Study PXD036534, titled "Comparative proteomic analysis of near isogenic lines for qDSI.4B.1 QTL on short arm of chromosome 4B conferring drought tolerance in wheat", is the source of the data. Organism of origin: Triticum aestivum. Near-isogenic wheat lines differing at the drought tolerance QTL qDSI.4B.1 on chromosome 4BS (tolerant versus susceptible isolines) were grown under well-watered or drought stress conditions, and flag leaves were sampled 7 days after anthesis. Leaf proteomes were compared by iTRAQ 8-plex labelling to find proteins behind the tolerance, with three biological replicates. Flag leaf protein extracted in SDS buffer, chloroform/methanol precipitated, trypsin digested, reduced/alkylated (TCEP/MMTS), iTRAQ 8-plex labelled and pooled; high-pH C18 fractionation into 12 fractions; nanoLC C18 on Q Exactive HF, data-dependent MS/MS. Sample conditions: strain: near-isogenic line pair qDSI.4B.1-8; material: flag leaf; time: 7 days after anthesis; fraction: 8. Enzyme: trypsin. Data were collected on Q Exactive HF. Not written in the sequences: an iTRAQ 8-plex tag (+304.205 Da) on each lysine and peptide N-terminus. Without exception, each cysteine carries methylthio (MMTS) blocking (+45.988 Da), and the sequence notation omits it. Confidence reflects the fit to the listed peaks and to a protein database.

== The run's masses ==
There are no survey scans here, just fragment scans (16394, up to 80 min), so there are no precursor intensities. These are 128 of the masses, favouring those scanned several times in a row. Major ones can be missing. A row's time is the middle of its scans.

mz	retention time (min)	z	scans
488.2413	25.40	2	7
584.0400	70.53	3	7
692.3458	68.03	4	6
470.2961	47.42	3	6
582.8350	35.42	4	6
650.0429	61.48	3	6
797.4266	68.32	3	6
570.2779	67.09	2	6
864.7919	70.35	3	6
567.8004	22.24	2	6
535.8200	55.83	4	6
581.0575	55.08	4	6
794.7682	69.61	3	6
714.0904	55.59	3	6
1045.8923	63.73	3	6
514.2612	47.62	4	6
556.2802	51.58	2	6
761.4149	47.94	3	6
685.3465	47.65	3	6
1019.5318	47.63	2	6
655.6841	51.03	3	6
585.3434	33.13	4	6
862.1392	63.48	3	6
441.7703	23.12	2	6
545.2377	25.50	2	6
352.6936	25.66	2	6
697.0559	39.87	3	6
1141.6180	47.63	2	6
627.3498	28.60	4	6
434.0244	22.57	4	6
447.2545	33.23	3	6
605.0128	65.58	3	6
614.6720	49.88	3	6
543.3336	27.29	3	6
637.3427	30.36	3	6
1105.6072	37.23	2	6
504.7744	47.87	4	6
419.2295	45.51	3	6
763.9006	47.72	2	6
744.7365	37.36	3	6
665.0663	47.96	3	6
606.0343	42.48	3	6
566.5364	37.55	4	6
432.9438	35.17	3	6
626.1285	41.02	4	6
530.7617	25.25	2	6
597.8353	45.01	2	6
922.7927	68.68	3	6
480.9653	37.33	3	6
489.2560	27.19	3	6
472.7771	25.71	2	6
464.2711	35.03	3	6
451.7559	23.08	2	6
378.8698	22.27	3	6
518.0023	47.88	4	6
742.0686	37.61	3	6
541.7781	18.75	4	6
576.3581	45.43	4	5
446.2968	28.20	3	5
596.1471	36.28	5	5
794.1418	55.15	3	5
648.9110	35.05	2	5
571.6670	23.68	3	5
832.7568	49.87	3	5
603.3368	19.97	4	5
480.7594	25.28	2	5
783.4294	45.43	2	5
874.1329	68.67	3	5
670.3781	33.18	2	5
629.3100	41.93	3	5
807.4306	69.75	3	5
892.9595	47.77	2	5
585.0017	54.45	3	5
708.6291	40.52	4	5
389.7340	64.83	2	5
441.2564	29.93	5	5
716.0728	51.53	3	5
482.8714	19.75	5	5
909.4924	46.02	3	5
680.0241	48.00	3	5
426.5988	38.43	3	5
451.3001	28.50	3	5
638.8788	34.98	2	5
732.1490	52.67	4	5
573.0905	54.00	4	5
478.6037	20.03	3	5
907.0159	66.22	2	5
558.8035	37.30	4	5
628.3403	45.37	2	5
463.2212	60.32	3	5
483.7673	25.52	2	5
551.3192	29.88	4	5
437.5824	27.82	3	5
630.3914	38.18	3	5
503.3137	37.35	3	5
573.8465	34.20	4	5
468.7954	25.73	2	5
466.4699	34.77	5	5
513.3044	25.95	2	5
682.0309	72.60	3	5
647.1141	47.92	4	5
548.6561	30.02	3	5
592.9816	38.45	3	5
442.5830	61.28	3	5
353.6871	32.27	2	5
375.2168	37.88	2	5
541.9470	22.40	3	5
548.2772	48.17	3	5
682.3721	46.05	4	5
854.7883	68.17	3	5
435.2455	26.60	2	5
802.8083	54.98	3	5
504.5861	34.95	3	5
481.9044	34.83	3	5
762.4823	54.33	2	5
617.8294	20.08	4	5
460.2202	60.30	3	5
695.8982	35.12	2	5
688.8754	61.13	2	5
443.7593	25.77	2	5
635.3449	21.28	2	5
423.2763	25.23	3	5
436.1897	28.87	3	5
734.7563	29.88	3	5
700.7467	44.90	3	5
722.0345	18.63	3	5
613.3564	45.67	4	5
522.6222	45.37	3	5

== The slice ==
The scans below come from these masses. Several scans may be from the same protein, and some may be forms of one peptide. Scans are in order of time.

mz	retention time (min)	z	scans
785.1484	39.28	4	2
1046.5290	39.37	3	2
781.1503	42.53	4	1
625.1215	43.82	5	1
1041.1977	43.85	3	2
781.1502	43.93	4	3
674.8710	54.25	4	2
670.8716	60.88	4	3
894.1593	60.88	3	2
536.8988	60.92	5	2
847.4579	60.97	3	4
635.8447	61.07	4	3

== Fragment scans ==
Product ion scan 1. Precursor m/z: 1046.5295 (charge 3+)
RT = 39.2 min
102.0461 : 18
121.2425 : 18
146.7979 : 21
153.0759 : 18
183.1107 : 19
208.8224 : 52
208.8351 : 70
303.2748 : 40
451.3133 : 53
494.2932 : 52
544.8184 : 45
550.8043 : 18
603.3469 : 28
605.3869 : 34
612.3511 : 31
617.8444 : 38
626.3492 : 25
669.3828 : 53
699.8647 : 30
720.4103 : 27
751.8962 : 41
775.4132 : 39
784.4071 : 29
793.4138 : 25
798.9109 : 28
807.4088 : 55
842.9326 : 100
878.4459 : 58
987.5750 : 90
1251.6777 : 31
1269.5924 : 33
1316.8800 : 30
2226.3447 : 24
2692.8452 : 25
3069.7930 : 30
Candidate: RVQLADTYM[Oxidation]SQAALGDANQDAM[Oxidation]K
Probability: 99%
Interpreted peaks:
102.0461 : 18 = ?
121.2425 : 18 = ?
146.7979 : 21 = ?
153.0759 : 18 = ?
183.1107 : 19 = ?
208.8224 : 52 = ?
208.8351 : 70 = ?
303.2748 : 40 = ?
451.3133 : 53 = y(1)
494.2932 : 52 = b(6)++
544.8184 : 45 = b(7)++
550.8043 : 18 = ?
603.3469 : 28 = ?
605.3869 : 34 = y(3)-CH4SO
612.3511 : 31 = ?
617.8444 : 38 = ?
626.3492 : 25 = b(8)++
669.3828 : 53 = y(3)
699.8647 : 30 = b(9)++
720.4103 : 27 = y(4)-CH4SO
751.8962 : 41 = ?
775.4132 : 39 = ?
784.4071 : 29 = y(4)
793.4138 : 25 = ?
798.9109 : 28 = ?
807.4088 : 55 = b(11)++
842.9326 : 100 = b(12)++
878.4459 : 58 = b(13)++
987.5750 : 90 = b(6)
1251.6777 : 31 = b(8)
1269.5924 : 33 = y(9)
1316.8800 : 30 = ?
2226.3447 : 24 = ?
2692.8452 : 25 = ?
3069.7930 : 30 = ?

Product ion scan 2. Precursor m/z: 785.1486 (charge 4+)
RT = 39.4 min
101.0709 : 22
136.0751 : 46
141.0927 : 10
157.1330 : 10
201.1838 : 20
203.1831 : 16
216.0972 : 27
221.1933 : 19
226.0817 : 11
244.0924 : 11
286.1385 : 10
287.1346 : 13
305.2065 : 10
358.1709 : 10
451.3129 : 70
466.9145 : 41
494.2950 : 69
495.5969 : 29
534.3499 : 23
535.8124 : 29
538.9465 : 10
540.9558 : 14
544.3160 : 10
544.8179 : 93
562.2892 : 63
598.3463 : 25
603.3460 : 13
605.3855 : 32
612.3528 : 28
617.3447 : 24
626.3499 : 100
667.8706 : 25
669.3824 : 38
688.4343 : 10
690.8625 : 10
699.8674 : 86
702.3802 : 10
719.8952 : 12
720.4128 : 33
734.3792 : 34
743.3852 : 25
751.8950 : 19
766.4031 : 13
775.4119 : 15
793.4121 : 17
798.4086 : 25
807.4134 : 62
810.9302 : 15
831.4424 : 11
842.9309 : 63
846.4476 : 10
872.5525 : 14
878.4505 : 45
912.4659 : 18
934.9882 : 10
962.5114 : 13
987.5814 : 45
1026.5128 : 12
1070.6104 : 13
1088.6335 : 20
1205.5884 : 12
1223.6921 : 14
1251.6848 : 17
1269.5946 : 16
The same neutral mass as scan 1, at another charge and at about the same time. The peaks in common include scan 1's b(8)++, b(9)++, b(11)++, b(12)++, b(13)++, y(1), y(3) and y(9).
Candidate: RVQLADTYM[Oxidation]SQAALGDANQDAM[Oxidation]K
Probability: 99%
Interpreted peaks:
101.0709 : 22 = immonium Q
136.0751 : 46 = immonium Y
141.0927 : 10 = ?
157.1330 : 10 = ?
201.1838 : 20 = ?
203.1831 : 16 = ?
216.0972 : 27 = int(SQ)
221.1933 : 19 = ?
226.0817 : 11 = ?
244.0924 : 11 = int(QD)
286.1385 : 10 = int(LGD)
287.1346 : 13 = int(SQA)
305.2065 : 10 = ?
358.1709 : 10 = int(SQAA)
451.3129 : 70 = y(1)
466.9145 : 41 = ?
494.2950 : 69 = b(6)++
495.5969 : 29 = ?
534.3499 : 23 = y(2)-CH4SO
535.8124 : 29 = b(7)-H2O++
538.9465 : 10 = ?
540.9558 : 14 = ?
544.3160 : 10 = ?
544.8179 : 93 = b(7)++
562.2892 : 63 = ?
598.3463 : 25 = y(2)
603.3460 : 13 = ?
605.3855 : 32 = y(3)-CH4SO
612.3528 : 28 = ?
617.3447 : 24 = b(8)-H2O++
626.3499 : 100 = b(8)++
667.8706 : 25 = ?
669.3824 : 38 = y(3)
688.4343 : 10 = b(3)
690.8625 : 10 = b(9)-H2O++
699.8674 : 86 = b(9)++
702.3802 : 10 = ?
719.8952 : 12 = ?
720.4128 : 33 = y(4)-CH4SO
734.3792 : 34 = b(10)-H2O++
743.3852 : 25 = b(10)++
751.8950 : 19 = ?
766.4031 : 13 = y(4)-H2O
775.4119 : 15 = ?
793.4121 : 17 = ?
798.4086 : 25 = b(11)-H2O++
807.4134 : 62 = b(11)++
810.9302 : 15 = ?
831.4424 : 11 = ?
842.9309 : 63 = b(12)++
846.4476 : 10 = ?
872.5525 : 14 = b(5)
878.4505 : 45 = b(13)++
912.4659 : 18 = y(5)
934.9882 : 10 = b(14)++
962.5114 : 13 = y(6)-CH4SO
987.5814 : 45 = b(6)
1026.5128 : 12 = y(6)
1070.6104 : 13 = b(7)-H2O
1088.6335 : 20 = b(7)
1205.5884 : 12 = ?
1223.6921 : 14 = a(8)
1251.6848 : 17 = b(8)
1269.5946 : 16 = y(9)

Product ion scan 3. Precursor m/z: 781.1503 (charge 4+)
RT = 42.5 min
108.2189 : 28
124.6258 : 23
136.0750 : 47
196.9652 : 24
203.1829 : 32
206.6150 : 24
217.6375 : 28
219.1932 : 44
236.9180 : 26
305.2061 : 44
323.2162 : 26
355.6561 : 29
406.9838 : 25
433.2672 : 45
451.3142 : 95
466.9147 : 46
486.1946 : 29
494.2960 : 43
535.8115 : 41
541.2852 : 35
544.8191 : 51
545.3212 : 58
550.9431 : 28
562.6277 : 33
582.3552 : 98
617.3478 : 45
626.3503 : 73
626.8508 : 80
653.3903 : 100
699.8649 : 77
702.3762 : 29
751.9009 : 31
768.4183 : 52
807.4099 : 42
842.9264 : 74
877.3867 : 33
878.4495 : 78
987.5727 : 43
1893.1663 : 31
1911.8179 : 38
Against scan 2, the neutral mass is about 15.99 Da lighter. The peaks in common include that scan's b(6)++, b(7)++, b(8)++, b(9)++, b(11)++, b(12)++, b(13)++ and y(1). Shifted by that mass: that scan's y(2) to 582.36, y(3) to 653.39.
Candidate: RVQLADTYM[Oxidation]SQAALGDANQDAMK
Probability: 99%
Interpreted peaks:
108.2189 : 28 = ?
124.6258 : 23 = ?
136.0750 : 47 = immonium Y
196.9652 : 24 = ?
203.1829 : 32 = ?
206.6150 : 24 = ?
217.6375 : 28 = ?
219.1932 : 44 = ?
236.9180 : 26 = ?
305.2061 : 44 = ?
323.2162 : 26 = ?
355.6561 : 29 = ?
406.9838 : 25 = ?
433.2672 : 45 = ?
451.3142 : 95 = y(1)
466.9147 : 46 = ?
486.1946 : 29 = ?
494.2960 : 43 = b(6)++
535.8115 : 41 = b(7)-H2O++
541.2852 : 35 = y(7)++
544.8191 : 51 = b(7)++
545.3212 : 58 = b(7)++ M+1
550.9431 : 28 = ?
562.6277 : 33 = ?
582.3552 : 98 = y(2)
617.3478 : 45 = b(8)-H2O++
626.3503 : 73 = b(8)++
626.8508 : 80 = b(8)++ M+1
653.3903 : 100 = y(3)
699.8649 : 77 = b(9)++
702.3762 : 29 = ?
751.9009 : 31 = ?
768.4183 : 52 = y(4)
807.4099 : 42 = b(11)++
842.9264 : 74 = b(12)++
877.3867 : 33 = ?
878.4495 : 78 = b(13)++
987.5727 : 43 = b(6)
1893.1663 : 31 = ?
1911.8179 : 38 = ?

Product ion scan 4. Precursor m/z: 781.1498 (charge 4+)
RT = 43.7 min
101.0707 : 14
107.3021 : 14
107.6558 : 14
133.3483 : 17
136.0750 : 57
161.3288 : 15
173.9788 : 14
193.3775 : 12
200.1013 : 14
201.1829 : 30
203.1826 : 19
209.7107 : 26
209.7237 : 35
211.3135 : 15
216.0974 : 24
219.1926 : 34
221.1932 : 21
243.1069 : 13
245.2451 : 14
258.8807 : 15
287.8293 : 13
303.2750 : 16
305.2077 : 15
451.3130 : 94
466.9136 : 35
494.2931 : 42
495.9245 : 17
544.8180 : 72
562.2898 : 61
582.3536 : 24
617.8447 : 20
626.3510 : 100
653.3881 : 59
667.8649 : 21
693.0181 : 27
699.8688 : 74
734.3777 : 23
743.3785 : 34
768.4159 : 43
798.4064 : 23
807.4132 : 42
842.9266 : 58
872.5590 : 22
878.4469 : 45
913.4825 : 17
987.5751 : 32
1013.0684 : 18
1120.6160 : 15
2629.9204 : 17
The same precursor as scan 3. Recurring here: that scan's b(9)++, b(11)++, b(12)++, b(13)++, y(1), y(2), y(3) and y(4).
Candidate: RVQLADTYM[Oxidation]SQAALGDANQDAMK
Probability: 99%
Interpreted peaks:
101.0707 : 14 = immonium Q
107.3021 : 14 = ?
107.6558 : 14 = ?
133.3483 : 17 = ?
136.0750 : 57 = immonium Y
161.3288 : 15 = ?
173.9788 : 14 = ?
193.3775 : 12 = ?
200.1013 : 14 = int(QA)
201.1829 : 30 = ?
203.1826 : 19 = ?
209.7107 : 26 = ?
209.7237 : 35 = ?
211.3135 : 15 = ?
216.0974 : 24 = int(SQ)
219.1926 : 34 = ?
221.1932 : 21 = ?
243.1069 : 13 = int(NQ)
245.2451 : 14 = ?
258.8807 : 15 = ?
287.8293 : 13 = ?
303.2750 : 16 = ?
305.2077 : 15 = whole tag
451.3130 : 94 = y(1)
466.9136 : 35 = ?
494.2931 : 42 = b(6)++
495.9245 : 17 = ?
544.8180 : 72 = b(7)++
562.2898 : 61 = ?
582.3536 : 24 = y(2)
617.8447 : 20 = b(8)-NH3++
626.3510 : 100 = b(8)++
653.3881 : 59 = y(3)
667.8649 : 21 = ?
693.0181 : 27 = ?
699.8688 : 74 = b(9)++
734.3777 : 23 = b(10)-H2O++
743.3785 : 34 = b(10)++
768.4159 : 43 = y(4)
798.4064 : 23 = b(11)-H2O++
807.4132 : 42 = b(11)++
842.9266 : 58 = b(12)++
872.5590 : 22 = b(5)
878.4469 : 45 = b(13)++
913.4825 : 17 = ?
987.5751 : 32 = b(6)
1013.0684 : 18 = ?
1120.6160 : 15 = ?
2629.9204 : 17 = ?

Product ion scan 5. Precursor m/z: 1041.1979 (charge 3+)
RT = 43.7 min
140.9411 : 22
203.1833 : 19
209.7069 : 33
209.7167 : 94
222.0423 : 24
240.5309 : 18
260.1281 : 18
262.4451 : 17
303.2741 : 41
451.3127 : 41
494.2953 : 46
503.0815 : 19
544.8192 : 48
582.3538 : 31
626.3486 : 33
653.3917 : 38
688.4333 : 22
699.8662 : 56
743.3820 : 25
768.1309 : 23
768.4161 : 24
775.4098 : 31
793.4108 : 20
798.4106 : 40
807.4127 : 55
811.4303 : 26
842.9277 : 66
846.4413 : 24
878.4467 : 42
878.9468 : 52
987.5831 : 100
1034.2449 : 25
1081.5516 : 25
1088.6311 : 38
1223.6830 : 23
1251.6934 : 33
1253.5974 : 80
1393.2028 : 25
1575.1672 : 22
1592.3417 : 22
The same neutral mass as scan 3, at another charge. Recurring here: scan 3's b(9)++, b(11)++, b(12)++, b(13)++, y(1), y(2), y(3) and y(4).
Candidate: RVQLADTYM[Oxidation]SQAALGDANQDAMK
Probability: 99%
Interpreted peaks:
140.9411 : 22 = ?
203.1833 : 19 = ?
209.7069 : 33 = ?
209.7167 : 94 = ?
222.0423 : 24 = ?
240.5309 : 18 = ?
260.1281 : 18 = ?
262.4451 : 17 = ?
303.2741 : 41 = ?
451.3127 : 41 = y(1)
494.2953 : 46 = b(6)++
503.0815 : 19 = ?
544.8192 : 48 = b(7)++
582.3538 : 31 = y(2)
626.3486 : 33 = b(8)++
653.3917 : 38 = y(3)
688.4333 : 22 = b(3)
699.8662 : 56 = b(9)++
743.3820 : 25 = b(10)++
768.1309 : 23 = ?
768.4161 : 24 = y(4)
775.4098 : 31 = ?
793.4108 : 20 = ?
798.4106 : 40 = b(11)-H2O++
807.4127 : 55 = b(11)++
811.4303 : 26 = ?
842.9277 : 66 = b(12)++
846.4413 : 24 = ?
878.4467 : 42 = b(13)++
878.9468 : 52 = b(13)++ M+1
987.5831 : 100 = b(6)
1034.2449 : 25 = ?
1081.5516 : 25 = y(7)
1088.6311 : 38 = b(7)
1223.6830 : 23 = ?
1251.6934 : 33 = b(8)
1253.5974 : 80 = y(9)
1393.2028 : 25 = ?
1575.1672 : 22 = ?
1592.3417 : 22 = ?

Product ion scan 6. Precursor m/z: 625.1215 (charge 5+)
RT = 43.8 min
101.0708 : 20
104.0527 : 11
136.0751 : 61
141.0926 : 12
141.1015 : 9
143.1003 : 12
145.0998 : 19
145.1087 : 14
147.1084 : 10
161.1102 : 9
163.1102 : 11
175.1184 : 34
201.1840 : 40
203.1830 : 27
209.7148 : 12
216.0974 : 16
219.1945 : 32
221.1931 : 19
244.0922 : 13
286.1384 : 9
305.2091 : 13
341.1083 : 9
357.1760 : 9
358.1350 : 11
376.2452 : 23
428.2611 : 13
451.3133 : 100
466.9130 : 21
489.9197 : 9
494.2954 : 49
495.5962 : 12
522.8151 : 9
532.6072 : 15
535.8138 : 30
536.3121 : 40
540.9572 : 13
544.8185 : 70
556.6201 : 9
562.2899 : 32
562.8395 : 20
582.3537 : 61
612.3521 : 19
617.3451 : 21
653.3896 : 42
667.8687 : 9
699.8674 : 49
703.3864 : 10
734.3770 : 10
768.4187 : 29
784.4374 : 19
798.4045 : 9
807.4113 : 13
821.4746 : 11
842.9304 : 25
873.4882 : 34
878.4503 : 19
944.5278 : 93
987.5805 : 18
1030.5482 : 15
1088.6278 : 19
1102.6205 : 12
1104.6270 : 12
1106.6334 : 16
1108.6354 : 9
Same neutral mass as scan 5, at another charge and at about the same time. The peaks in common include scan 5's b(9)++, b(11)++, b(12)++, b(13)++, y(1), y(2), y(3) and y(4).
Candidate: RVQLADTYM[Oxidation]SQAALGDANQDAMK
Probability: 90%
Interpreted peaks:
101.0708 : 20 = immonium Q
104.0527 : 11 = immonium M
136.0751 : 61 = immonium Y
141.0926 : 12 = ?
141.1015 : 9 = ?
143.1003 : 12 = ?
145.0998 : 19 = ?
145.1087 : 14 = ?
147.1084 : 10 = ?
161.1102 : 9 = ?
163.1102 : 11 = ?
175.1184 : 34 = ?
201.1840 : 40 = ?
203.1830 : 27 = ?
209.7148 : 12 = ?
216.0974 : 16 = int(SQ)
219.1945 : 32 = ?
221.1931 : 19 = ?
244.0922 : 13 = int(QD)
286.1384 : 9 = int(LGD)
305.2091 : 13 = whole tag
341.1083 : 9 = ?
357.1760 : 9 = int(ALGD)
358.1350 : 11 = int(NQD)
376.2452 : 23 = ?
428.2611 : 13 = ?
451.3133 : 100 = y(1)
466.9130 : 21 = ?
489.9197 : 9 = ?
494.2954 : 49 = b(6)++
495.5962 : 12 = ?
522.8151 : 9 = ?
532.6072 : 15 = ?
535.8138 : 30 = b(7)-H2O++
536.3121 : 40 = b(7)-H2O++ M+1
540.9572 : 13 = ?
544.8185 : 70 = b(7)++
556.6201 : 9 = ?
562.2899 : 32 = ?
562.8395 : 20 = ?
582.3537 : 61 = y(2)
612.3521 : 19 = ?
617.3451 : 21 = b(8)-H2O++
653.3896 : 42 = y(3)
667.8687 : 9 = ?
699.8674 : 49 = b(9)++
703.3864 : 10 = ?
734.3770 : 10 = b(10)-H2O++
768.4187 : 29 = y(4)
784.4374 : 19 = ?
798.4045 : 9 = b(11)-H2O++
807.4113 : 13 = b(11)++
821.4746 : 11 = ?
842.9304 : 25 = b(12)++
873.4882 : 34 = ?
878.4503 : 19 = b(13)++
944.5278 : 93 = ?
987.5805 : 18 = b(6)
1030.5482 : 15 = ?
1088.6278 : 19 = b(7)
1102.6205 : 12 = ?
1104.6270 : 12 = ?
1106.6334 : 16 = ?
1108.6354 : 9 = ?

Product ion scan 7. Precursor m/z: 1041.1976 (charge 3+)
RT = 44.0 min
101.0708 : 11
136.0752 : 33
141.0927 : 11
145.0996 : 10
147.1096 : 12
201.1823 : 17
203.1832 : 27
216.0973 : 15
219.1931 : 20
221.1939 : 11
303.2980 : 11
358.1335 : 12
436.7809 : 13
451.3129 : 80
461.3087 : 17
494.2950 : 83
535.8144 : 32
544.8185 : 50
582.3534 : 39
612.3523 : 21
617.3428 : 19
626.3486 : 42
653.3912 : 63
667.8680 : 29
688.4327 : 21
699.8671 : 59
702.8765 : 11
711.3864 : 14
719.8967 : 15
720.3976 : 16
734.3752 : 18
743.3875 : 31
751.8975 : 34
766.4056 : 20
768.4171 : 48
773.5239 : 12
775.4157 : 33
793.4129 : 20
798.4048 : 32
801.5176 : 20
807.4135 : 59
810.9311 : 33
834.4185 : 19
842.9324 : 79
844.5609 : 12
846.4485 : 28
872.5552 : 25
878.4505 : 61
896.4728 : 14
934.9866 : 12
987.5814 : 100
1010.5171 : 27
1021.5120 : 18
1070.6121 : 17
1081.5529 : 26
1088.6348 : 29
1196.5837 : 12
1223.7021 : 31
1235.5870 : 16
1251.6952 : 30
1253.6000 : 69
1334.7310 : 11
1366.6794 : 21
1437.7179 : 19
Same neutral mass as scan 6, at another charge and at about the same time. The peaks in common include scan 6's b(9)++, b(11)++, b(12)++, b(13)++, y(1), y(2), y(3) and y(4).
Candidate: RVQLADTYM[Oxidation]SQAALGDANQDAMK
Probability: 99%
Interpreted peaks:
101.0708 : 11 = immonium Q
136.0752 : 33 = immonium Y
141.0927 : 11 = ?
145.0996 : 10 = ?
147.1096 : 12 = ?
201.1823 : 17 = ?
203.1832 : 27 = ?
216.0973 : 15 = int(SQ)
219.1931 : 20 = ?
221.1939 : 11 = ?
303.2980 : 11 = ?
358.1335 : 12 = int(NQD)
436.7809 : 13 = b(5)++
451.3129 : 80 = y(1)
461.3087 : 17 = b(1)
494.2950 : 83 = b(6)++
535.8144 : 32 = b(7)-H2O++
544.8185 : 50 = b(7)++
582.3534 : 39 = y(2)
612.3523 : 21 = ?
617.3428 : 19 = b(8)-H2O++
626.3486 : 42 = b(8)++
653.3912 : 63 = y(3)
667.8680 : 29 = ?
688.4327 : 21 = b(3)
699.8671 : 59 = b(9)++
702.8765 : 11 = ?
711.3864 : 14 = ?
719.8967 : 15 = ?
720.3976 : 16 = ?
734.3752 : 18 = b(10)-H2O++
743.3875 : 31 = b(10)++
751.8975 : 34 = ?
766.4056 : 20 = ?
768.4171 : 48 = y(4)
773.5239 : 12 = a(4)
775.4157 : 33 = ?
793.4129 : 20 = ?
798.4048 : 32 = b(11)-H2O++
801.5176 : 20 = b(4)
807.4135 : 59 = b(11)++
810.9311 : 33 = ?
834.4185 : 19 = b(12)-NH3++
842.9324 : 79 = b(12)++
844.5609 : 12 = a(5)
846.4485 : 28 = ?
872.5552 : 25 = b(5)
878.4505 : 61 = b(13)++
896.4728 : 14 = y(5)
934.9866 : 12 = b(14)++
987.5814 : 100 = b(6)
1010.5171 : 27 = y(6)
1021.5120 : 18 = ?
1070.6121 : 17 = b(7)-H2O
1081.5529 : 26 = y(7)
1088.6348 : 29 = b(7)
1196.5837 : 12 = y(8)
1223.7021 : 31 = a(8)
1235.5870 : 16 = y(9)-H2O
1251.6952 : 30 = b(8)
1253.6000 : 69 = y(9)
1334.7310 : 11 = b(9)-CH4SO
1366.6794 : 21 = y(10)
1437.7179 : 19 = y(11)

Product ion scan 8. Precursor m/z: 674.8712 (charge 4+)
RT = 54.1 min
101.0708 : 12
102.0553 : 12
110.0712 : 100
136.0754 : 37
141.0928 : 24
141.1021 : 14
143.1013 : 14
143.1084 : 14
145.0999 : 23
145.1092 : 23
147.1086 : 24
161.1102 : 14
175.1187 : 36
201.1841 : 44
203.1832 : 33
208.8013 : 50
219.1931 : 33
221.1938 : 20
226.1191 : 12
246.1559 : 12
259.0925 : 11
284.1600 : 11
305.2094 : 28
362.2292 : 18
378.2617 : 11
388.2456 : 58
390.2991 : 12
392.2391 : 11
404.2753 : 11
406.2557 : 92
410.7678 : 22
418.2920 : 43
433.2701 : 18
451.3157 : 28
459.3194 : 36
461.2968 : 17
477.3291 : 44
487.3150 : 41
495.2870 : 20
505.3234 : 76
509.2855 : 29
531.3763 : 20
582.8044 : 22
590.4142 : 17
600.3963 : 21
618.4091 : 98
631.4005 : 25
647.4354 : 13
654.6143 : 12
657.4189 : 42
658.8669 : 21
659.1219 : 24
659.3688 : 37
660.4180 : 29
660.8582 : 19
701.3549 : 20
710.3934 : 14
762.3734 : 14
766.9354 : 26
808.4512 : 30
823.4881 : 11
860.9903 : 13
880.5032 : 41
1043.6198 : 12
Candidate: LLEYGHM[Oxidation]LVQEQDNVKR
Probability: 99%
Interpreted peaks:
101.0708 : 12 = immonium Q
102.0553 : 12 = immonium E
110.0712 : 100 = immonium H
136.0754 : 37 = immonium Y
141.0928 : 24 = ?
141.1021 : 14 = ?
143.1013 : 14 = ?
143.1084 : 14 = ?
145.0999 : 23 = ?
145.1092 : 23 = ?
147.1086 : 24 = ?
161.1102 : 14 = ?
175.1187 : 36 = y(1)
201.1841 : 44 = ?
203.1832 : 33 = ?
208.8013 : 50 = ?
219.1931 : 33 = ?
221.1938 : 20 = ?
226.1191 : 12 = ?
246.1559 : 12 = ?
259.0925 : 11 = ?
284.1600 : 11 = ?
305.2094 : 28 = whole tag
362.2292 : 18 = ?
378.2617 : 11 = ?
388.2456 : 58 = ?
390.2991 : 12 = a(1)
392.2391 : 11 = ?
404.2753 : 11 = ?
406.2557 : 92 = ?
410.7678 : 22 = y(4)++
418.2920 : 43 = b(1)
433.2701 : 18 = ?
451.3157 : 28 = ?
459.3194 : 36 = ?
461.2968 : 17 = ?
477.3291 : 44 = ?
487.3150 : 41 = ?
495.2870 : 20 = ?
505.3234 : 76 = ?
509.2855 : 29 = b(6)++
531.3763 : 20 = b(2)
582.8044 : 22 = b(7)++
590.4142 : 17 = ?
600.3963 : 21 = ?
618.4091 : 98 = ?
631.4005 : 25 = ?
647.4354 : 13 = ?
654.6143 : 12 = ?
657.4189 : 42 = ?
658.8669 : 21 = precursor-CH4SO++++
659.1219 : 24 = precursor-CH4SO++++ M+1
659.3688 : 37 = precursor-CH4SO++++ M+2
660.4180 : 29 = b(3)
660.8582 : 19 = y(8)++
701.3549 : 20 = ?
710.3934 : 14 = y(9)++
762.3734 : 14 = ?
766.9354 : 26 = y(10)++
808.4512 : 30 = ?
823.4881 : 11 = b(4)
860.9903 : 13 = ?
880.5032 : 41 = b(5)
1043.6198 : 12 = ?

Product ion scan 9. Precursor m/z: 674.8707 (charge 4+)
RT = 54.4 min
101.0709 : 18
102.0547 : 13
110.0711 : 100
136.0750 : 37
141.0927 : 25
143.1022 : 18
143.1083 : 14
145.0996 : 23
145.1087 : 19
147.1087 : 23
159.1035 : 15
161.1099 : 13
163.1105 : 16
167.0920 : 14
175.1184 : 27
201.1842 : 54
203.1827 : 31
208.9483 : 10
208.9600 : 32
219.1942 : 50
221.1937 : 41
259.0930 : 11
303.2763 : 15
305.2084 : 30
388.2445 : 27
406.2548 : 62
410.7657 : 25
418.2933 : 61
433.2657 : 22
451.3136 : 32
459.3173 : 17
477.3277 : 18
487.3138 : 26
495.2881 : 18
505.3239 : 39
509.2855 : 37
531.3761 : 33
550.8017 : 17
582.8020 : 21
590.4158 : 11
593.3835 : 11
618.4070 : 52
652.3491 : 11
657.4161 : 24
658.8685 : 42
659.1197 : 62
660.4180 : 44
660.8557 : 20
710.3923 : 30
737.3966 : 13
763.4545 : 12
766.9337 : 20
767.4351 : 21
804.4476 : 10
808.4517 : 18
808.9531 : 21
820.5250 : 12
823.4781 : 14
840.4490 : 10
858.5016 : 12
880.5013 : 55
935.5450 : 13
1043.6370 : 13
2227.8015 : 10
Same precursor as scan 8 and at about the same time. The peaks in common include that scan's b(5), b(6)++, b(7)++, y(1), y(4)++, y(8)++, y(9)++ and y(10)++.
Candidate: LLEYGHM[Oxidation]LVQEQDNVKR
Probability: 99%
Interpreted peaks:
101.0709 : 18 = immonium Q
102.0547 : 13 = immonium E
110.0711 : 100 = immonium H
136.0750 : 37 = immonium Y
141.0927 : 25 = ?
143.1022 : 18 = ?
143.1083 : 14 = ?
145.0996 : 23 = ?
145.1087 : 19 = ?
147.1087 : 23 = ?
159.1035 : 15 = ?
161.1099 : 13 = ?
163.1105 : 16 = ?
167.0920 : 14 = ?
175.1184 : 27 = y(1)
201.1842 : 54 = ?
203.1827 : 31 = ?
208.9483 : 10 = ?
208.9600 : 32 = ?
219.1942 : 50 = ?
221.1937 : 41 = ?
259.0930 : 11 = ?
303.2763 : 15 = ?
305.2084 : 30 = whole tag
388.2445 : 27 = ?
406.2548 : 62 = ?
410.7657 : 25 = y(4)++
418.2933 : 61 = b(1)
433.2657 : 22 = ?
451.3136 : 32 = ?
459.3173 : 17 = ?
477.3277 : 18 = ?
487.3138 : 26 = ?
495.2881 : 18 = ?
505.3239 : 39 = ?
509.2855 : 37 = b(6)++
531.3761 : 33 = b(2)
550.8017 : 17 = ?
582.8020 : 21 = b(7)++
590.4158 : 11 = ?
593.3835 : 11 = ?
618.4070 : 52 = ?
652.3491 : 11 = y(8)-NH3++
657.4161 : 24 = ?
658.8685 : 42 = precursor-CH4SO++++
659.1197 : 62 = precursor-CH4SO++++ M+1
660.4180 : 44 = b(3)
660.8557 : 20 = y(8)++
710.3923 : 30 = y(9)++
737.3966 : 13 = ?
763.4545 : 12 = ?
766.9337 : 20 = y(10)++
767.4351 : 21 = y(10)++ M+1
804.4476 : 10 = ?
808.4517 : 18 = y(11)-CH4SO++
808.9531 : 21 = y(11)-CH4SO++ M+1
820.5250 : 12 = y(4)
823.4781 : 14 = b(4)
840.4490 : 10 = y(11)++
858.5016 : 12 = ?
880.5013 : 55 = b(5)
935.5450 : 13 = y(5)
1043.6370 : 13 = ?
2227.8015 : 10 = ?

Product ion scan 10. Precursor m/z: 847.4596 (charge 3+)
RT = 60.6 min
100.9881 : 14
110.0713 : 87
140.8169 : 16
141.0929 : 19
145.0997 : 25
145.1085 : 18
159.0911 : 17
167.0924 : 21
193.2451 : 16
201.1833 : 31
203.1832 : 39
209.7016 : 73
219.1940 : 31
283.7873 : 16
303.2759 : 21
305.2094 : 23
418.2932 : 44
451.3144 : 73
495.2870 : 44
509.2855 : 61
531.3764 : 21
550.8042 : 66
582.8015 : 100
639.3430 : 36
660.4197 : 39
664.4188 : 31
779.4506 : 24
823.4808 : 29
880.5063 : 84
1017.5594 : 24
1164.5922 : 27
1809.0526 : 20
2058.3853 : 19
Against scan 9, the neutral mass is about 156.10 Da lighter. Shared peaks include scan 9's b(1), b(2), b(3), b(4), b(5), b(6)++ and b(7)++. Shifted by that mass: scan 9's y(4) to 664.42 (y(3) here), y(5) to 779.45 (y(4) here).
Candidate: LLEYGHM[Oxidation]LVQEQDNVK
Probability: 98%
Interpreted peaks:
100.9881 : 14 = ?
110.0713 : 87 = immonium H
140.8169 : 16 = ?
141.0929 : 19 = ?
145.0997 : 25 = ?
145.1085 : 18 = ?
159.0911 : 17 = ?
167.0924 : 21 = ?
193.2451 : 16 = ?
201.1833 : 31 = ?
203.1832 : 39 = ?
209.7016 : 73 = ?
219.1940 : 31 = ?
283.7873 : 16 = ?
303.2759 : 21 = ?
305.2094 : 23 = whole tag
418.2932 : 44 = b(1)
451.3144 : 73 = y(1)
495.2870 : 44 = ?
509.2855 : 61 = b(6)++
531.3764 : 21 = b(2)
550.8042 : 66 = ?
582.8015 : 100 = b(7)++
639.3430 : 36 = b(8)++
660.4197 : 39 = b(3)
664.4188 : 31 = y(3)
779.4506 : 24 = y(4)
823.4808 : 29 = b(4)
880.5063 : 84 = b(5)
1017.5594 : 24 = b(6)
1164.5922 : 27 = b(7)
1809.0526 : 20 = ?
2058.3853 : 19 = ?

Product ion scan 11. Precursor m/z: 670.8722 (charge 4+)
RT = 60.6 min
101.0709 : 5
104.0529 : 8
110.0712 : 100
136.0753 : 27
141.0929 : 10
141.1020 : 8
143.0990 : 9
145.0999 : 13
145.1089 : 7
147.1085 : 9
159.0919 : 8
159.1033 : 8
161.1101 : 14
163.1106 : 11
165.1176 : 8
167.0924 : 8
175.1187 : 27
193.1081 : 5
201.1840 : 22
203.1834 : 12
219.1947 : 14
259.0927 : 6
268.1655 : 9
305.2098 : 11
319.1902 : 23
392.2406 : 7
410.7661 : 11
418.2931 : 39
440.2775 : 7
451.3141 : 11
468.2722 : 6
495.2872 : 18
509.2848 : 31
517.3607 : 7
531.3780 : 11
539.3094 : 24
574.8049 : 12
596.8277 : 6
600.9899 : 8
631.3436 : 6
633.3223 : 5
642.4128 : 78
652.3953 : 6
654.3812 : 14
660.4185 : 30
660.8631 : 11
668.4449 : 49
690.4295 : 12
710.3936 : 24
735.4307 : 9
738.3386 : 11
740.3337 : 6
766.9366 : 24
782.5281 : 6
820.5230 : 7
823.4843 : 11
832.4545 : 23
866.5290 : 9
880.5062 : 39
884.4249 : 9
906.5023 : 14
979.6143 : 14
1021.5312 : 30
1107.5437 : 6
Against scan 9, this peptide measures about 15.99 Da lighter. The peaks in common include that scan's b(5), b(6)++, y(1), y(4), y(4)++, y(8)++, y(9)++ and y(10)++. Shifted by that mass, divided by the ion's charge: that scan's b(7)++ to 574.80, y(11)++ to 832.45.
Candidate: LLEYGHMLVQEQDNVKR
Probability: 99%
Interpreted peaks:
101.0709 : 5 = immonium Q
104.0529 : 8 = immonium M
110.0712 : 100 = immonium H
136.0753 : 27 = immonium Y
141.0929 : 10 = ?
141.1020 : 8 = ?
143.0990 : 9 = ?
145.0999 : 13 = ?
145.1089 : 7 = ?
147.1085 : 9 = ?
159.0919 : 8 = ?
159.1033 : 8 = ?
161.1101 : 14 = ?
163.1106 : 11 = ?
165.1176 : 8 = ?
167.0924 : 8 = ?
175.1187 : 27 = y(1)
193.1081 : 5 = ?
201.1840 : 22 = ?
203.1834 : 12 = ?
219.1947 : 14 = ?
259.0927 : 6 = ?
268.1655 : 9 = ?
305.2098 : 11 = whole tag
319.1902 : 23 = ?
392.2406 : 7 = ?
410.7661 : 11 = y(4)++
418.2931 : 39 = b(1)
440.2775 : 7 = ?
451.3141 : 11 = ?
468.2722 : 6 = y(5)++
495.2872 : 18 = ?
509.2848 : 31 = b(6)++
517.3607 : 7 = ?
531.3780 : 11 = b(2)
539.3094 : 24 = ?
574.8049 : 12 = b(7)++
596.8277 : 6 = y(7)++
600.9899 : 8 = y(12)+++
631.3436 : 6 = b(8)++
633.3223 : 5 = ?
642.4128 : 78 = b(3)-H2O
652.3953 : 6 = ?
654.3812 : 14 = ?
660.4185 : 30 = b(3)
660.8631 : 11 = y(8)++
668.4449 : 49 = ?
690.4295 : 12 = ?
710.3936 : 24 = y(9)++
735.4307 : 9 = ?
738.3386 : 11 = ?
740.3337 : 6 = ?
766.9366 : 24 = y(10)++
782.5281 : 6 = ?
820.5230 : 7 = y(4)
823.4843 : 11 = b(4)
832.4545 : 23 = y(11)++
866.5290 : 9 = ?
880.5062 : 39 = b(5)
884.4249 : 9 = ?
906.5023 : 14 = ?
979.6143 : 14 = ?
1021.5312 : 30 = ?
1107.5437 : 6 = ?

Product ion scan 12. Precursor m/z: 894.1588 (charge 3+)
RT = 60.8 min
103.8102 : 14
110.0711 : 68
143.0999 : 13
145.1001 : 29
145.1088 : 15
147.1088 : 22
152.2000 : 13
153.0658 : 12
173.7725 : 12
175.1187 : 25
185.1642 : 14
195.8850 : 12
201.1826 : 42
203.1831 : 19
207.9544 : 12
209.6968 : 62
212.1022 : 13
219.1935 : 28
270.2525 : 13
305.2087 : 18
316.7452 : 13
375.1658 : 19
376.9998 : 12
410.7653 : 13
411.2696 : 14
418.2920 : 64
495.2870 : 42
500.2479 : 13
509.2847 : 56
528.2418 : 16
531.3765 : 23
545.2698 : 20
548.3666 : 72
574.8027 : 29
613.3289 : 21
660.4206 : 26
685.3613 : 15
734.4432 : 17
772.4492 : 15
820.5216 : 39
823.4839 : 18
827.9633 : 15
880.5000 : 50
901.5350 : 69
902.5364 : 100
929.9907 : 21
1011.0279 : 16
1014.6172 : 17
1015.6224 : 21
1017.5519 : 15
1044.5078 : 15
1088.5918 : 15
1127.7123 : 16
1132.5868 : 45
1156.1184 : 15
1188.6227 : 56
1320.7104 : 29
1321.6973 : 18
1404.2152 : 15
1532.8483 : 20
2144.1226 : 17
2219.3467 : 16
Same neutral mass as scan 11, at another charge and at about the same time. The peaks in common include that scan's b(3), b(4), b(5), b(6)++, b(7)++, y(1), y(4) and y(4)++.
Candidate: LLEYGHMLVQEQDNVKR
Probability: 99%
Interpreted peaks:
103.8102 : 14 = ?
110.0711 : 68 = immonium H
143.0999 : 13 = ?
145.1001 : 29 = ?
145.1088 : 15 = ?
147.1088 : 22 = ?
152.2000 : 13 = ?
153.0658 : 12 = ?
173.7725 : 12 = ?
175.1187 : 25 = y(1)
185.1642 : 14 = ?
195.8850 : 12 = ?
201.1826 : 42 = ?
203.1831 : 19 = ?
207.9544 : 12 = ?
209.6968 : 62 = ?
212.1022 : 13 = ?
219.1935 : 28 = ?
270.2525 : 13 = ?
305.2087 : 18 = whole tag
316.7452 : 13 = ?
375.1658 : 19 = ?
376.9998 : 12 = ?
410.7653 : 13 = y(4)++
411.2696 : 14 = y(4)++ M+1
418.2920 : 64 = b(1)
495.2870 : 42 = ?
500.2479 : 13 = ?
509.2847 : 56 = b(6)++
528.2418 : 16 = ?
531.3765 : 23 = b(2)
545.2698 : 20 = ?
548.3666 : 72 = ?
574.8027 : 29 = b(7)++
613.3289 : 21 = ?
660.4206 : 26 = b(3)
685.3613 : 15 = ?
734.4432 : 17 = ?
772.4492 : 15 = ?
820.5216 : 39 = y(4)
823.4839 : 18 = b(4)
827.9633 : 15 = ?
880.5000 : 50 = b(5)
901.5350 : 69 = ?
902.5364 : 100 = ?
929.9907 : 21 = ?
1011.0279 : 16 = y(14)++
1014.6172 : 17 = ?
1015.6224 : 21 = ?
1017.5519 : 15 = b(6)
1044.5078 : 15 = ?
1088.5918 : 15 = ?
1127.7123 : 16 = ?
1132.5868 : 45 = ?
1156.1184 : 15 = ?
1188.6227 : 56 = ?
1320.7104 : 29 = y(8)
1321.6973 : 18 = ?
1404.2152 : 15 = ?
1532.8483 : 20 = y(10)
2144.1226 : 17 = ?
2219.3467 : 16 = ?

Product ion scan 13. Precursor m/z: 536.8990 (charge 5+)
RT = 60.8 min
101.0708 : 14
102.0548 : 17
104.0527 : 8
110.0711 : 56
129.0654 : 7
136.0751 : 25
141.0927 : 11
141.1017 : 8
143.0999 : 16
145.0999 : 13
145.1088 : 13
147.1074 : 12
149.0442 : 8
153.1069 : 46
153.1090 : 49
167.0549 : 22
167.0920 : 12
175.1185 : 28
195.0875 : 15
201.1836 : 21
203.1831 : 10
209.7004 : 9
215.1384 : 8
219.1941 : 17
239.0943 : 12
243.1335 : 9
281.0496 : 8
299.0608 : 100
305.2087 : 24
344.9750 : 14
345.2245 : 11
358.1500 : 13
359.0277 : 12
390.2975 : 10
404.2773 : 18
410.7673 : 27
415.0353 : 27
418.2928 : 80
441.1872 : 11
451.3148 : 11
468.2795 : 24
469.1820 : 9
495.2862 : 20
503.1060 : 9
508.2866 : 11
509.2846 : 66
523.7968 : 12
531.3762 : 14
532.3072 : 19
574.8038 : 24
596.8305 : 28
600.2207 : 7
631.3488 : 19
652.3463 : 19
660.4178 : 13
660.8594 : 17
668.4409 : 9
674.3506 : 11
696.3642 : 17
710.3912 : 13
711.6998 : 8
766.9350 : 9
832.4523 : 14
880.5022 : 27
The same neutral mass as scan 11, at another charge and at about the same time. The peaks in common include scan 11's y(1), y(4)++, y(5)++, y(7)++, y(8)++, y(9)++, y(10)++ and y(11)++.
Candidate: LLEYGHMLVQEQDNVKR
Probability: 99%
Interpreted peaks:
101.0708 : 14 = immonium Q
102.0548 : 17 = immonium E
104.0527 : 8 = immonium M
110.0711 : 56 = immonium H
129.0654 : 7 = ?
136.0751 : 25 = immonium Y
141.0927 : 11 = ?
141.1017 : 8 = ?
143.0999 : 16 = ?
145.0999 : 13 = ?
145.1088 : 13 = ?
147.1074 : 12 = ?
149.0442 : 8 = ?
153.1069 : 46 = ?
153.1090 : 49 = ?
167.0549 : 22 = ?
167.0920 : 12 = int(GH-CO)
175.1185 : 28 = y(1)
195.0875 : 15 = int(GH)
201.1836 : 21 = ?
203.1831 : 10 = ?
209.7004 : 9 = ?
215.1384 : 8 = int(LE-CO)
219.1941 : 17 = ?
239.0943 : 12 = ?
243.1335 : 9 = int(LE)
281.0496 : 8 = ?
299.0608 : 100 = ?
305.2087 : 24 = whole tag
344.9750 : 14 = ?
345.2245 : 11 = ?
358.1500 : 13 = int(YGH)
359.0277 : 12 = ?
390.2975 : 10 = a(1)
404.2773 : 18 = ?
410.7673 : 27 = y(4)++
415.0353 : 27 = ?
418.2928 : 80 = b(1)
441.1872 : 11 = ?
451.3148 : 11 = ?
468.2795 : 24 = y(5)++
469.1820 : 9 = ?
495.2862 : 20 = ?
503.1060 : 9 = ?
508.2866 : 11 = ?
509.2846 : 66 = b(6)++
523.7968 : 12 = y(6)-NH3++
531.3762 : 14 = b(2)
532.3072 : 19 = y(6)++
574.8038 : 24 = b(7)++
596.8305 : 28 = y(7)++
600.2207 : 7 = ?
631.3488 : 19 = b(8)++
652.3463 : 19 = y(8)-NH3++
660.4178 : 13 = b(3)
660.8594 : 17 = y(8)++
668.4409 : 9 = ?
674.3506 : 11 = y(14)+++
696.3642 : 17 = ?
710.3912 : 13 = y(9)++
711.6998 : 8 = ?
766.9350 : 9 = y(10)++
832.4523 : 14 = y(11)++
880.5022 : 27 = b(5)

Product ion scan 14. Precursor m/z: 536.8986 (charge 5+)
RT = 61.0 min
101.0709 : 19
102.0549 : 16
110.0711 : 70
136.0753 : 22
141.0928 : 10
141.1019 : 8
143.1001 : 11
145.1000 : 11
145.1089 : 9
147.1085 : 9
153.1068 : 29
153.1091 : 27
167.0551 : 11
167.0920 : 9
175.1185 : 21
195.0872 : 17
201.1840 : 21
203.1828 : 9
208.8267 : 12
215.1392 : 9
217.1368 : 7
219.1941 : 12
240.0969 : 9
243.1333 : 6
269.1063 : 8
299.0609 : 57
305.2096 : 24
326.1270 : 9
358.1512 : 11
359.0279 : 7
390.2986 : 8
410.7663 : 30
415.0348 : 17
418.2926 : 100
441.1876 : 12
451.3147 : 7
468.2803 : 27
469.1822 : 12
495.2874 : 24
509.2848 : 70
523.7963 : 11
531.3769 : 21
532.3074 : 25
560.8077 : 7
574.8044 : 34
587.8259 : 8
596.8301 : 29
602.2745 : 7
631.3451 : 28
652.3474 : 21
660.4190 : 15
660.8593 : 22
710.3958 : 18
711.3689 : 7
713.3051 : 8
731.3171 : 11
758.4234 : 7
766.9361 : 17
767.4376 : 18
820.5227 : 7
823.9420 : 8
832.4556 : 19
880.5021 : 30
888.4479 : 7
The same precursor as scan 13 and at about the same time. Recurring here: scan 13's y(4)++, y(5)++, y(6)++, y(7)++, y(8)++, y(9)++, y(10)++ and y(11)++.
Candidate: LLEYGHMLVQEQDNVKR
Probability: 99%
Interpreted peaks:
101.0709 : 19 = immonium Q
102.0549 : 16 = immonium E
110.0711 : 70 = immonium H
136.0753 : 22 = immonium Y
141.0928 : 10 = ?
141.1019 : 8 = ?
143.1001 : 11 = ?
145.1000 : 11 = ?
145.1089 : 9 = ?
147.1085 : 9 = ?
153.1068 : 29 = ?
153.1091 : 27 = ?
167.0551 : 11 = ?
167.0920 : 9 = int(GH-CO)
175.1185 : 21 = y(1)
195.0872 : 17 = int(GH)
201.1840 : 21 = ?
203.1828 : 9 = ?
208.8267 : 12 = ?
215.1392 : 9 = int(LE-CO)
217.1368 : 7 = ?
219.1941 : 12 = ?
240.0969 : 9 = ?
243.1333 : 6 = int(LE)
269.1063 : 8 = int(HM)
299.0609 : 57 = ?
305.2096 : 24 = whole tag
326.1270 : 9 = int(GHM)
358.1512 : 11 = int(YGH)
359.0279 : 7 = ?
390.2986 : 8 = a(1)
410.7663 : 30 = y(4)++
415.0348 : 17 = ?
418.2926 : 100 = b(1)
441.1876 : 12 = ?
451.3147 : 7 = ?
468.2803 : 27 = y(5)++
469.1822 : 12 = ?
495.2874 : 24 = ?
509.2848 : 70 = b(6)++
523.7963 : 11 = y(6)-NH3++
531.3769 : 21 = b(2)
532.3074 : 25 = y(6)++
560.8077 : 7 = ?
574.8044 : 34 = b(7)++
587.8259 : 8 = y(7)-H2O++
596.8301 : 29 = y(7)++
602.2745 : 7 = ?
631.3451 : 28 = b(8)++
652.3474 : 21 = y(8)-NH3++
660.4190 : 15 = b(3)
660.8593 : 22 = y(8)++
710.3958 : 18 = y(9)++
711.3689 : 7 = ?
713.3051 : 8 = ?
731.3171 : 11 = ?
758.4234 : 7 = y(10)-NH3++
766.9361 : 17 = y(10)++
767.4376 : 18 = y(10)++ M+1
820.5227 : 7 = y(4)
823.9420 : 8 = y(11)-NH3++
832.4556 : 19 = y(11)++
880.5021 : 30 = b(5)
888.4479 : 7 = ?

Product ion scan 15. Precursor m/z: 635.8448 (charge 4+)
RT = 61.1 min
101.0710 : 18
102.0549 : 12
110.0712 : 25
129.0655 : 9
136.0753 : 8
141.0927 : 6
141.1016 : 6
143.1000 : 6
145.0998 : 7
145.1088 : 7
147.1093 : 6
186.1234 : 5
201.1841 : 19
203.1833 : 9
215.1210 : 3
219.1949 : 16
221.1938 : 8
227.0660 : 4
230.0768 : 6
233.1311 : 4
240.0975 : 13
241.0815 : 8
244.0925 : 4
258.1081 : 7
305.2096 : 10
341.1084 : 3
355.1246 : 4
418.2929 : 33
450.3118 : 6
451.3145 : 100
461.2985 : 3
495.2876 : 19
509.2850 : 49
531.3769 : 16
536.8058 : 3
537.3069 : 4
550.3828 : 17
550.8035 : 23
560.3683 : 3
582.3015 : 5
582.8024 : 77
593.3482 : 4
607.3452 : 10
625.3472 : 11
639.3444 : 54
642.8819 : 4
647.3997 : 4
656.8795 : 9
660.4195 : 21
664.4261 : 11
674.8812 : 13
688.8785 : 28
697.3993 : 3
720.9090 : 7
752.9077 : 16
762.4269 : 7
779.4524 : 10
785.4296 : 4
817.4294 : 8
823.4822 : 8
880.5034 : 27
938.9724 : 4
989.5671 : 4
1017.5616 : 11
Same neutral mass as scan 10, in a different charge state. Shared peaks include scan 10's b(5), b(6), b(6)++, b(7)++, b(8)++, y(1), y(3) and y(4).
Candidate: LLEYGHM[Oxidation]LVQEQDNVK
Probability: 99%
Interpreted peaks:
101.0710 : 18 = immonium Q
102.0549 : 12 = immonium E
110.0712 : 25 = immonium H
129.0655 : 9 = ?
136.0753 : 8 = immonium Y
141.0927 : 6 = ?
141.1016 : 6 = ?
143.1000 : 6 = ?
145.0998 : 7 = ?
145.1088 : 7 = ?
147.1093 : 6 = ?
186.1234 : 5 = ?
201.1841 : 19 = ?
203.1833 : 9 = ?
215.1210 : 3 = ?
219.1949 : 16 = ?
221.1938 : 8 = ?
227.0660 : 4 = ?
230.0768 : 6 = int(DN)
233.1311 : 4 = ?
240.0975 : 13 = int(QE-H2O)
241.0815 : 8 = ?
244.0925 : 4 = int(QD)
258.1081 : 7 = int(QE)
305.2096 : 10 = whole tag
341.1084 : 3 = ?
355.1246 : 4 = ?
418.2929 : 33 = b(1)
450.3118 : 6 = ?
451.3145 : 100 = y(1)
461.2985 : 3 = ?
495.2876 : 19 = ?
509.2850 : 49 = b(6)++
531.3769 : 16 = b(2)
536.8058 : 3 = ?
537.3069 : 4 = ?
550.3828 : 17 = y(2)
550.8035 : 23 = ?
560.3683 : 3 = ?
582.3015 : 5 = ?
582.8024 : 77 = b(7)++
593.3482 : 4 = ?
607.3452 : 10 = ?
625.3472 : 11 = ?
639.3444 : 54 = b(8)++
642.8819 : 4 = ?
647.3997 : 4 = y(3)-NH3
656.8795 : 9 = ?
660.4195 : 21 = b(3)
664.4261 : 11 = y(3)
674.8812 : 13 = ?
688.8785 : 28 = b(9)++
697.3993 : 3 = ?
720.9090 : 7 = ?
752.9077 : 16 = b(10)++
762.4269 : 7 = y(4)-NH3
779.4524 : 10 = y(4)
785.4296 : 4 = ?
817.4294 : 8 = b(11)++
823.4822 : 8 = b(4)
880.5034 : 27 = b(5)
938.9724 : 4 = b(13)++
989.5671 : 4 = a(6)
1017.5616 : 11 = b(6)

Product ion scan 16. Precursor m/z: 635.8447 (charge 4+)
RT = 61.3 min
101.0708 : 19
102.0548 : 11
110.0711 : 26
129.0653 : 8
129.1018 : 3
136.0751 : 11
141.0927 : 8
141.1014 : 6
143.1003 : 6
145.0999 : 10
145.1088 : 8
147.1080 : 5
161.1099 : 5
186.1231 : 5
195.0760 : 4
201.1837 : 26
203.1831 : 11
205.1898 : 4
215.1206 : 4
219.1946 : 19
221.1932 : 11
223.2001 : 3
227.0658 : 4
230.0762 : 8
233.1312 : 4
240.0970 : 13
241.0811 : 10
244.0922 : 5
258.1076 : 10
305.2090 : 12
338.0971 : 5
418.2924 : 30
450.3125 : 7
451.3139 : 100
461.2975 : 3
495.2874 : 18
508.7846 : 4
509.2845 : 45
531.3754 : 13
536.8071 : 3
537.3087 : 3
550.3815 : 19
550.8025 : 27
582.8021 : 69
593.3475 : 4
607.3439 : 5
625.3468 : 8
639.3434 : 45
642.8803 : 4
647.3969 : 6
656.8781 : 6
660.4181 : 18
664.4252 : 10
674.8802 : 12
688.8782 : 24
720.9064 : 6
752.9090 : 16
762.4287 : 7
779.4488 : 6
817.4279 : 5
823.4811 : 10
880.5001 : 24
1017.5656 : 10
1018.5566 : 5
The same precursor as scan 15 and at about the same time. The peaks in common include scan 15's b(8)++, b(9)++, b(10)++, b(11)++, y(1), y(2), y(3) and y(4).
Candidate: LLEYGHM[Oxidation]LVQEQDNVK
Probability: 99%
Interpreted peaks:
101.0708 : 19 = immonium Q
102.0548 : 11 = immonium E
110.0711 : 26 = immonium H
129.0653 : 8 = ?
129.1018 : 3 = ?
136.0751 : 11 = immonium Y
141.0927 : 8 = ?
141.1014 : 6 = ?
143.1003 : 6 = ?
145.0999 : 10 = ?
145.1088 : 8 = ?
147.1080 : 5 = ?
161.1099 : 5 = ?
186.1231 : 5 = ?
195.0760 : 4 = ?
201.1837 : 26 = ?
203.1831 : 11 = ?
205.1898 : 4 = ?
215.1206 : 4 = ?
219.1946 : 19 = ?
221.1932 : 11 = ?
223.2001 : 3 = ?
227.0658 : 4 = ?
230.0762 : 8 = int(DN)
233.1312 : 4 = ?
240.0970 : 13 = int(QE-H2O)
241.0811 : 10 = ?
244.0922 : 5 = int(QD)
258.1076 : 10 = int(QE)
305.2090 : 12 = whole tag
338.0971 : 5 = ?
418.2924 : 30 = b(1)
450.3125 : 7 = ?
451.3139 : 100 = y(1)
461.2975 : 3 = ?
495.2874 : 18 = ?
508.7846 : 4 = ?
509.2845 : 45 = b(6)++
531.3754 : 13 = b(2)
536.8071 : 3 = ?
537.3087 : 3 = ?
550.3815 : 19 = y(2)
550.8025 : 27 = ?
582.8021 : 69 = b(7)++
593.3475 : 4 = ?
607.3439 : 5 = ?
625.3468 : 8 = ?
639.3434 : 45 = b(8)++
642.8803 : 4 = ?
647.3969 : 6 = y(3)-NH3
656.8781 : 6 = ?
660.4181 : 18 = b(3)
664.4252 : 10 = y(3)
674.8802 : 12 = ?
688.8782 : 24 = b(9)++
720.9064 : 6 = ?
752.9090 : 16 = b(10)++
762.4287 : 7 = y(4)-NH3
779.4488 : 6 = y(4)
817.4279 : 5 = b(11)++
823.4811 : 10 = b(4)
880.5001 : 24 = b(5)
1017.5656 : 10 = b(6)
1018.5566 : 5 = y(6)-H2O

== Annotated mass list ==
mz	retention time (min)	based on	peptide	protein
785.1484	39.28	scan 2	RVQLADTYM[Oxidation]SQAALGDANQDAM[Oxidation]K	Ribulose bisphosphate carboxylase/oxygenase activase, chloroplastic (A0A9R1G912)
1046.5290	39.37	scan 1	RVQLADTYM[Oxidation]SQAALGDANQDAM[Oxidation]K	Ribulose bisphosphate carboxylase/oxygenase activase, chloroplastic (A0A9R1G912)
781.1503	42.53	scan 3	RVQLADTYM[Oxidation]SQAALGDANQDAMK	Ribulose bisphosphate carboxylase/oxygenase activase, chloroplastic (A0A9R1G912)
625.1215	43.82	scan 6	RVQLADTYM[Oxidation]SQAALGDANQDAMK	Ribulose bisphosphate carboxylase/oxygenase activase, chloroplastic (A0A9R1G912)
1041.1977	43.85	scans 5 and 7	RVQLADTYM[Oxidation]SQAALGDANQDAMK	Ribulose bisphosphate carboxylase/oxygenase activase, chloroplastic (A0A9R1G912)
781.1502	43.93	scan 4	RVQLADTYM[Oxidation]SQAALGDANQDAMK	Ribulose bisphosphate carboxylase/oxygenase activase, chloroplastic (A0A9R1G912)
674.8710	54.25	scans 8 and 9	LLEYGHM[Oxidation]LVQEQDNVKR	Ribulose bisphosphate carboxylase/oxygenase activase, chloroplastic (A0A9R1G912)
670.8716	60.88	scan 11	LLEYGHMLVQEQDNVKR	Ribulose bisphosphate carboxylase/oxygenase activase, chloroplastic (A0A9R1G912)
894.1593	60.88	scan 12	LLEYGHMLVQEQDNVKR	Ribulose bisphosphate carboxylase/oxygenase activase, chloroplastic (A0A9R1G912)
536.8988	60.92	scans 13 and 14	LLEYGHMLVQEQDNVKR	Ribulose bisphosphate carboxylase/oxygenase activase, chloroplastic (A0A9R1G912)
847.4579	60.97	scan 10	LLEYGHM[Oxidation]LVQEQDNVK	Ribulose bisphosphate carboxylase/oxygenase activase, chloroplastic (A0A9R1G912)
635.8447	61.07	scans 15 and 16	LLEYGHM[Oxidation]LVQEQDNVK	Ribulose bisphosphate carboxylase/oxygenase activase, chloroplastic (A0A9R1G912)

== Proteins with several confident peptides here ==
- Scans 1, 2, 3, 4, 5, 6, 7, 8, 9, 10, 11, 12, 13, 14, 15 and 16: 3 peptides of Ribulose bisphosphate carboxylase/oxygenase activase, chloroplastic (CFC21_052578, A0A9R1G912). These scans cover residues 383-421 of its 464 residues.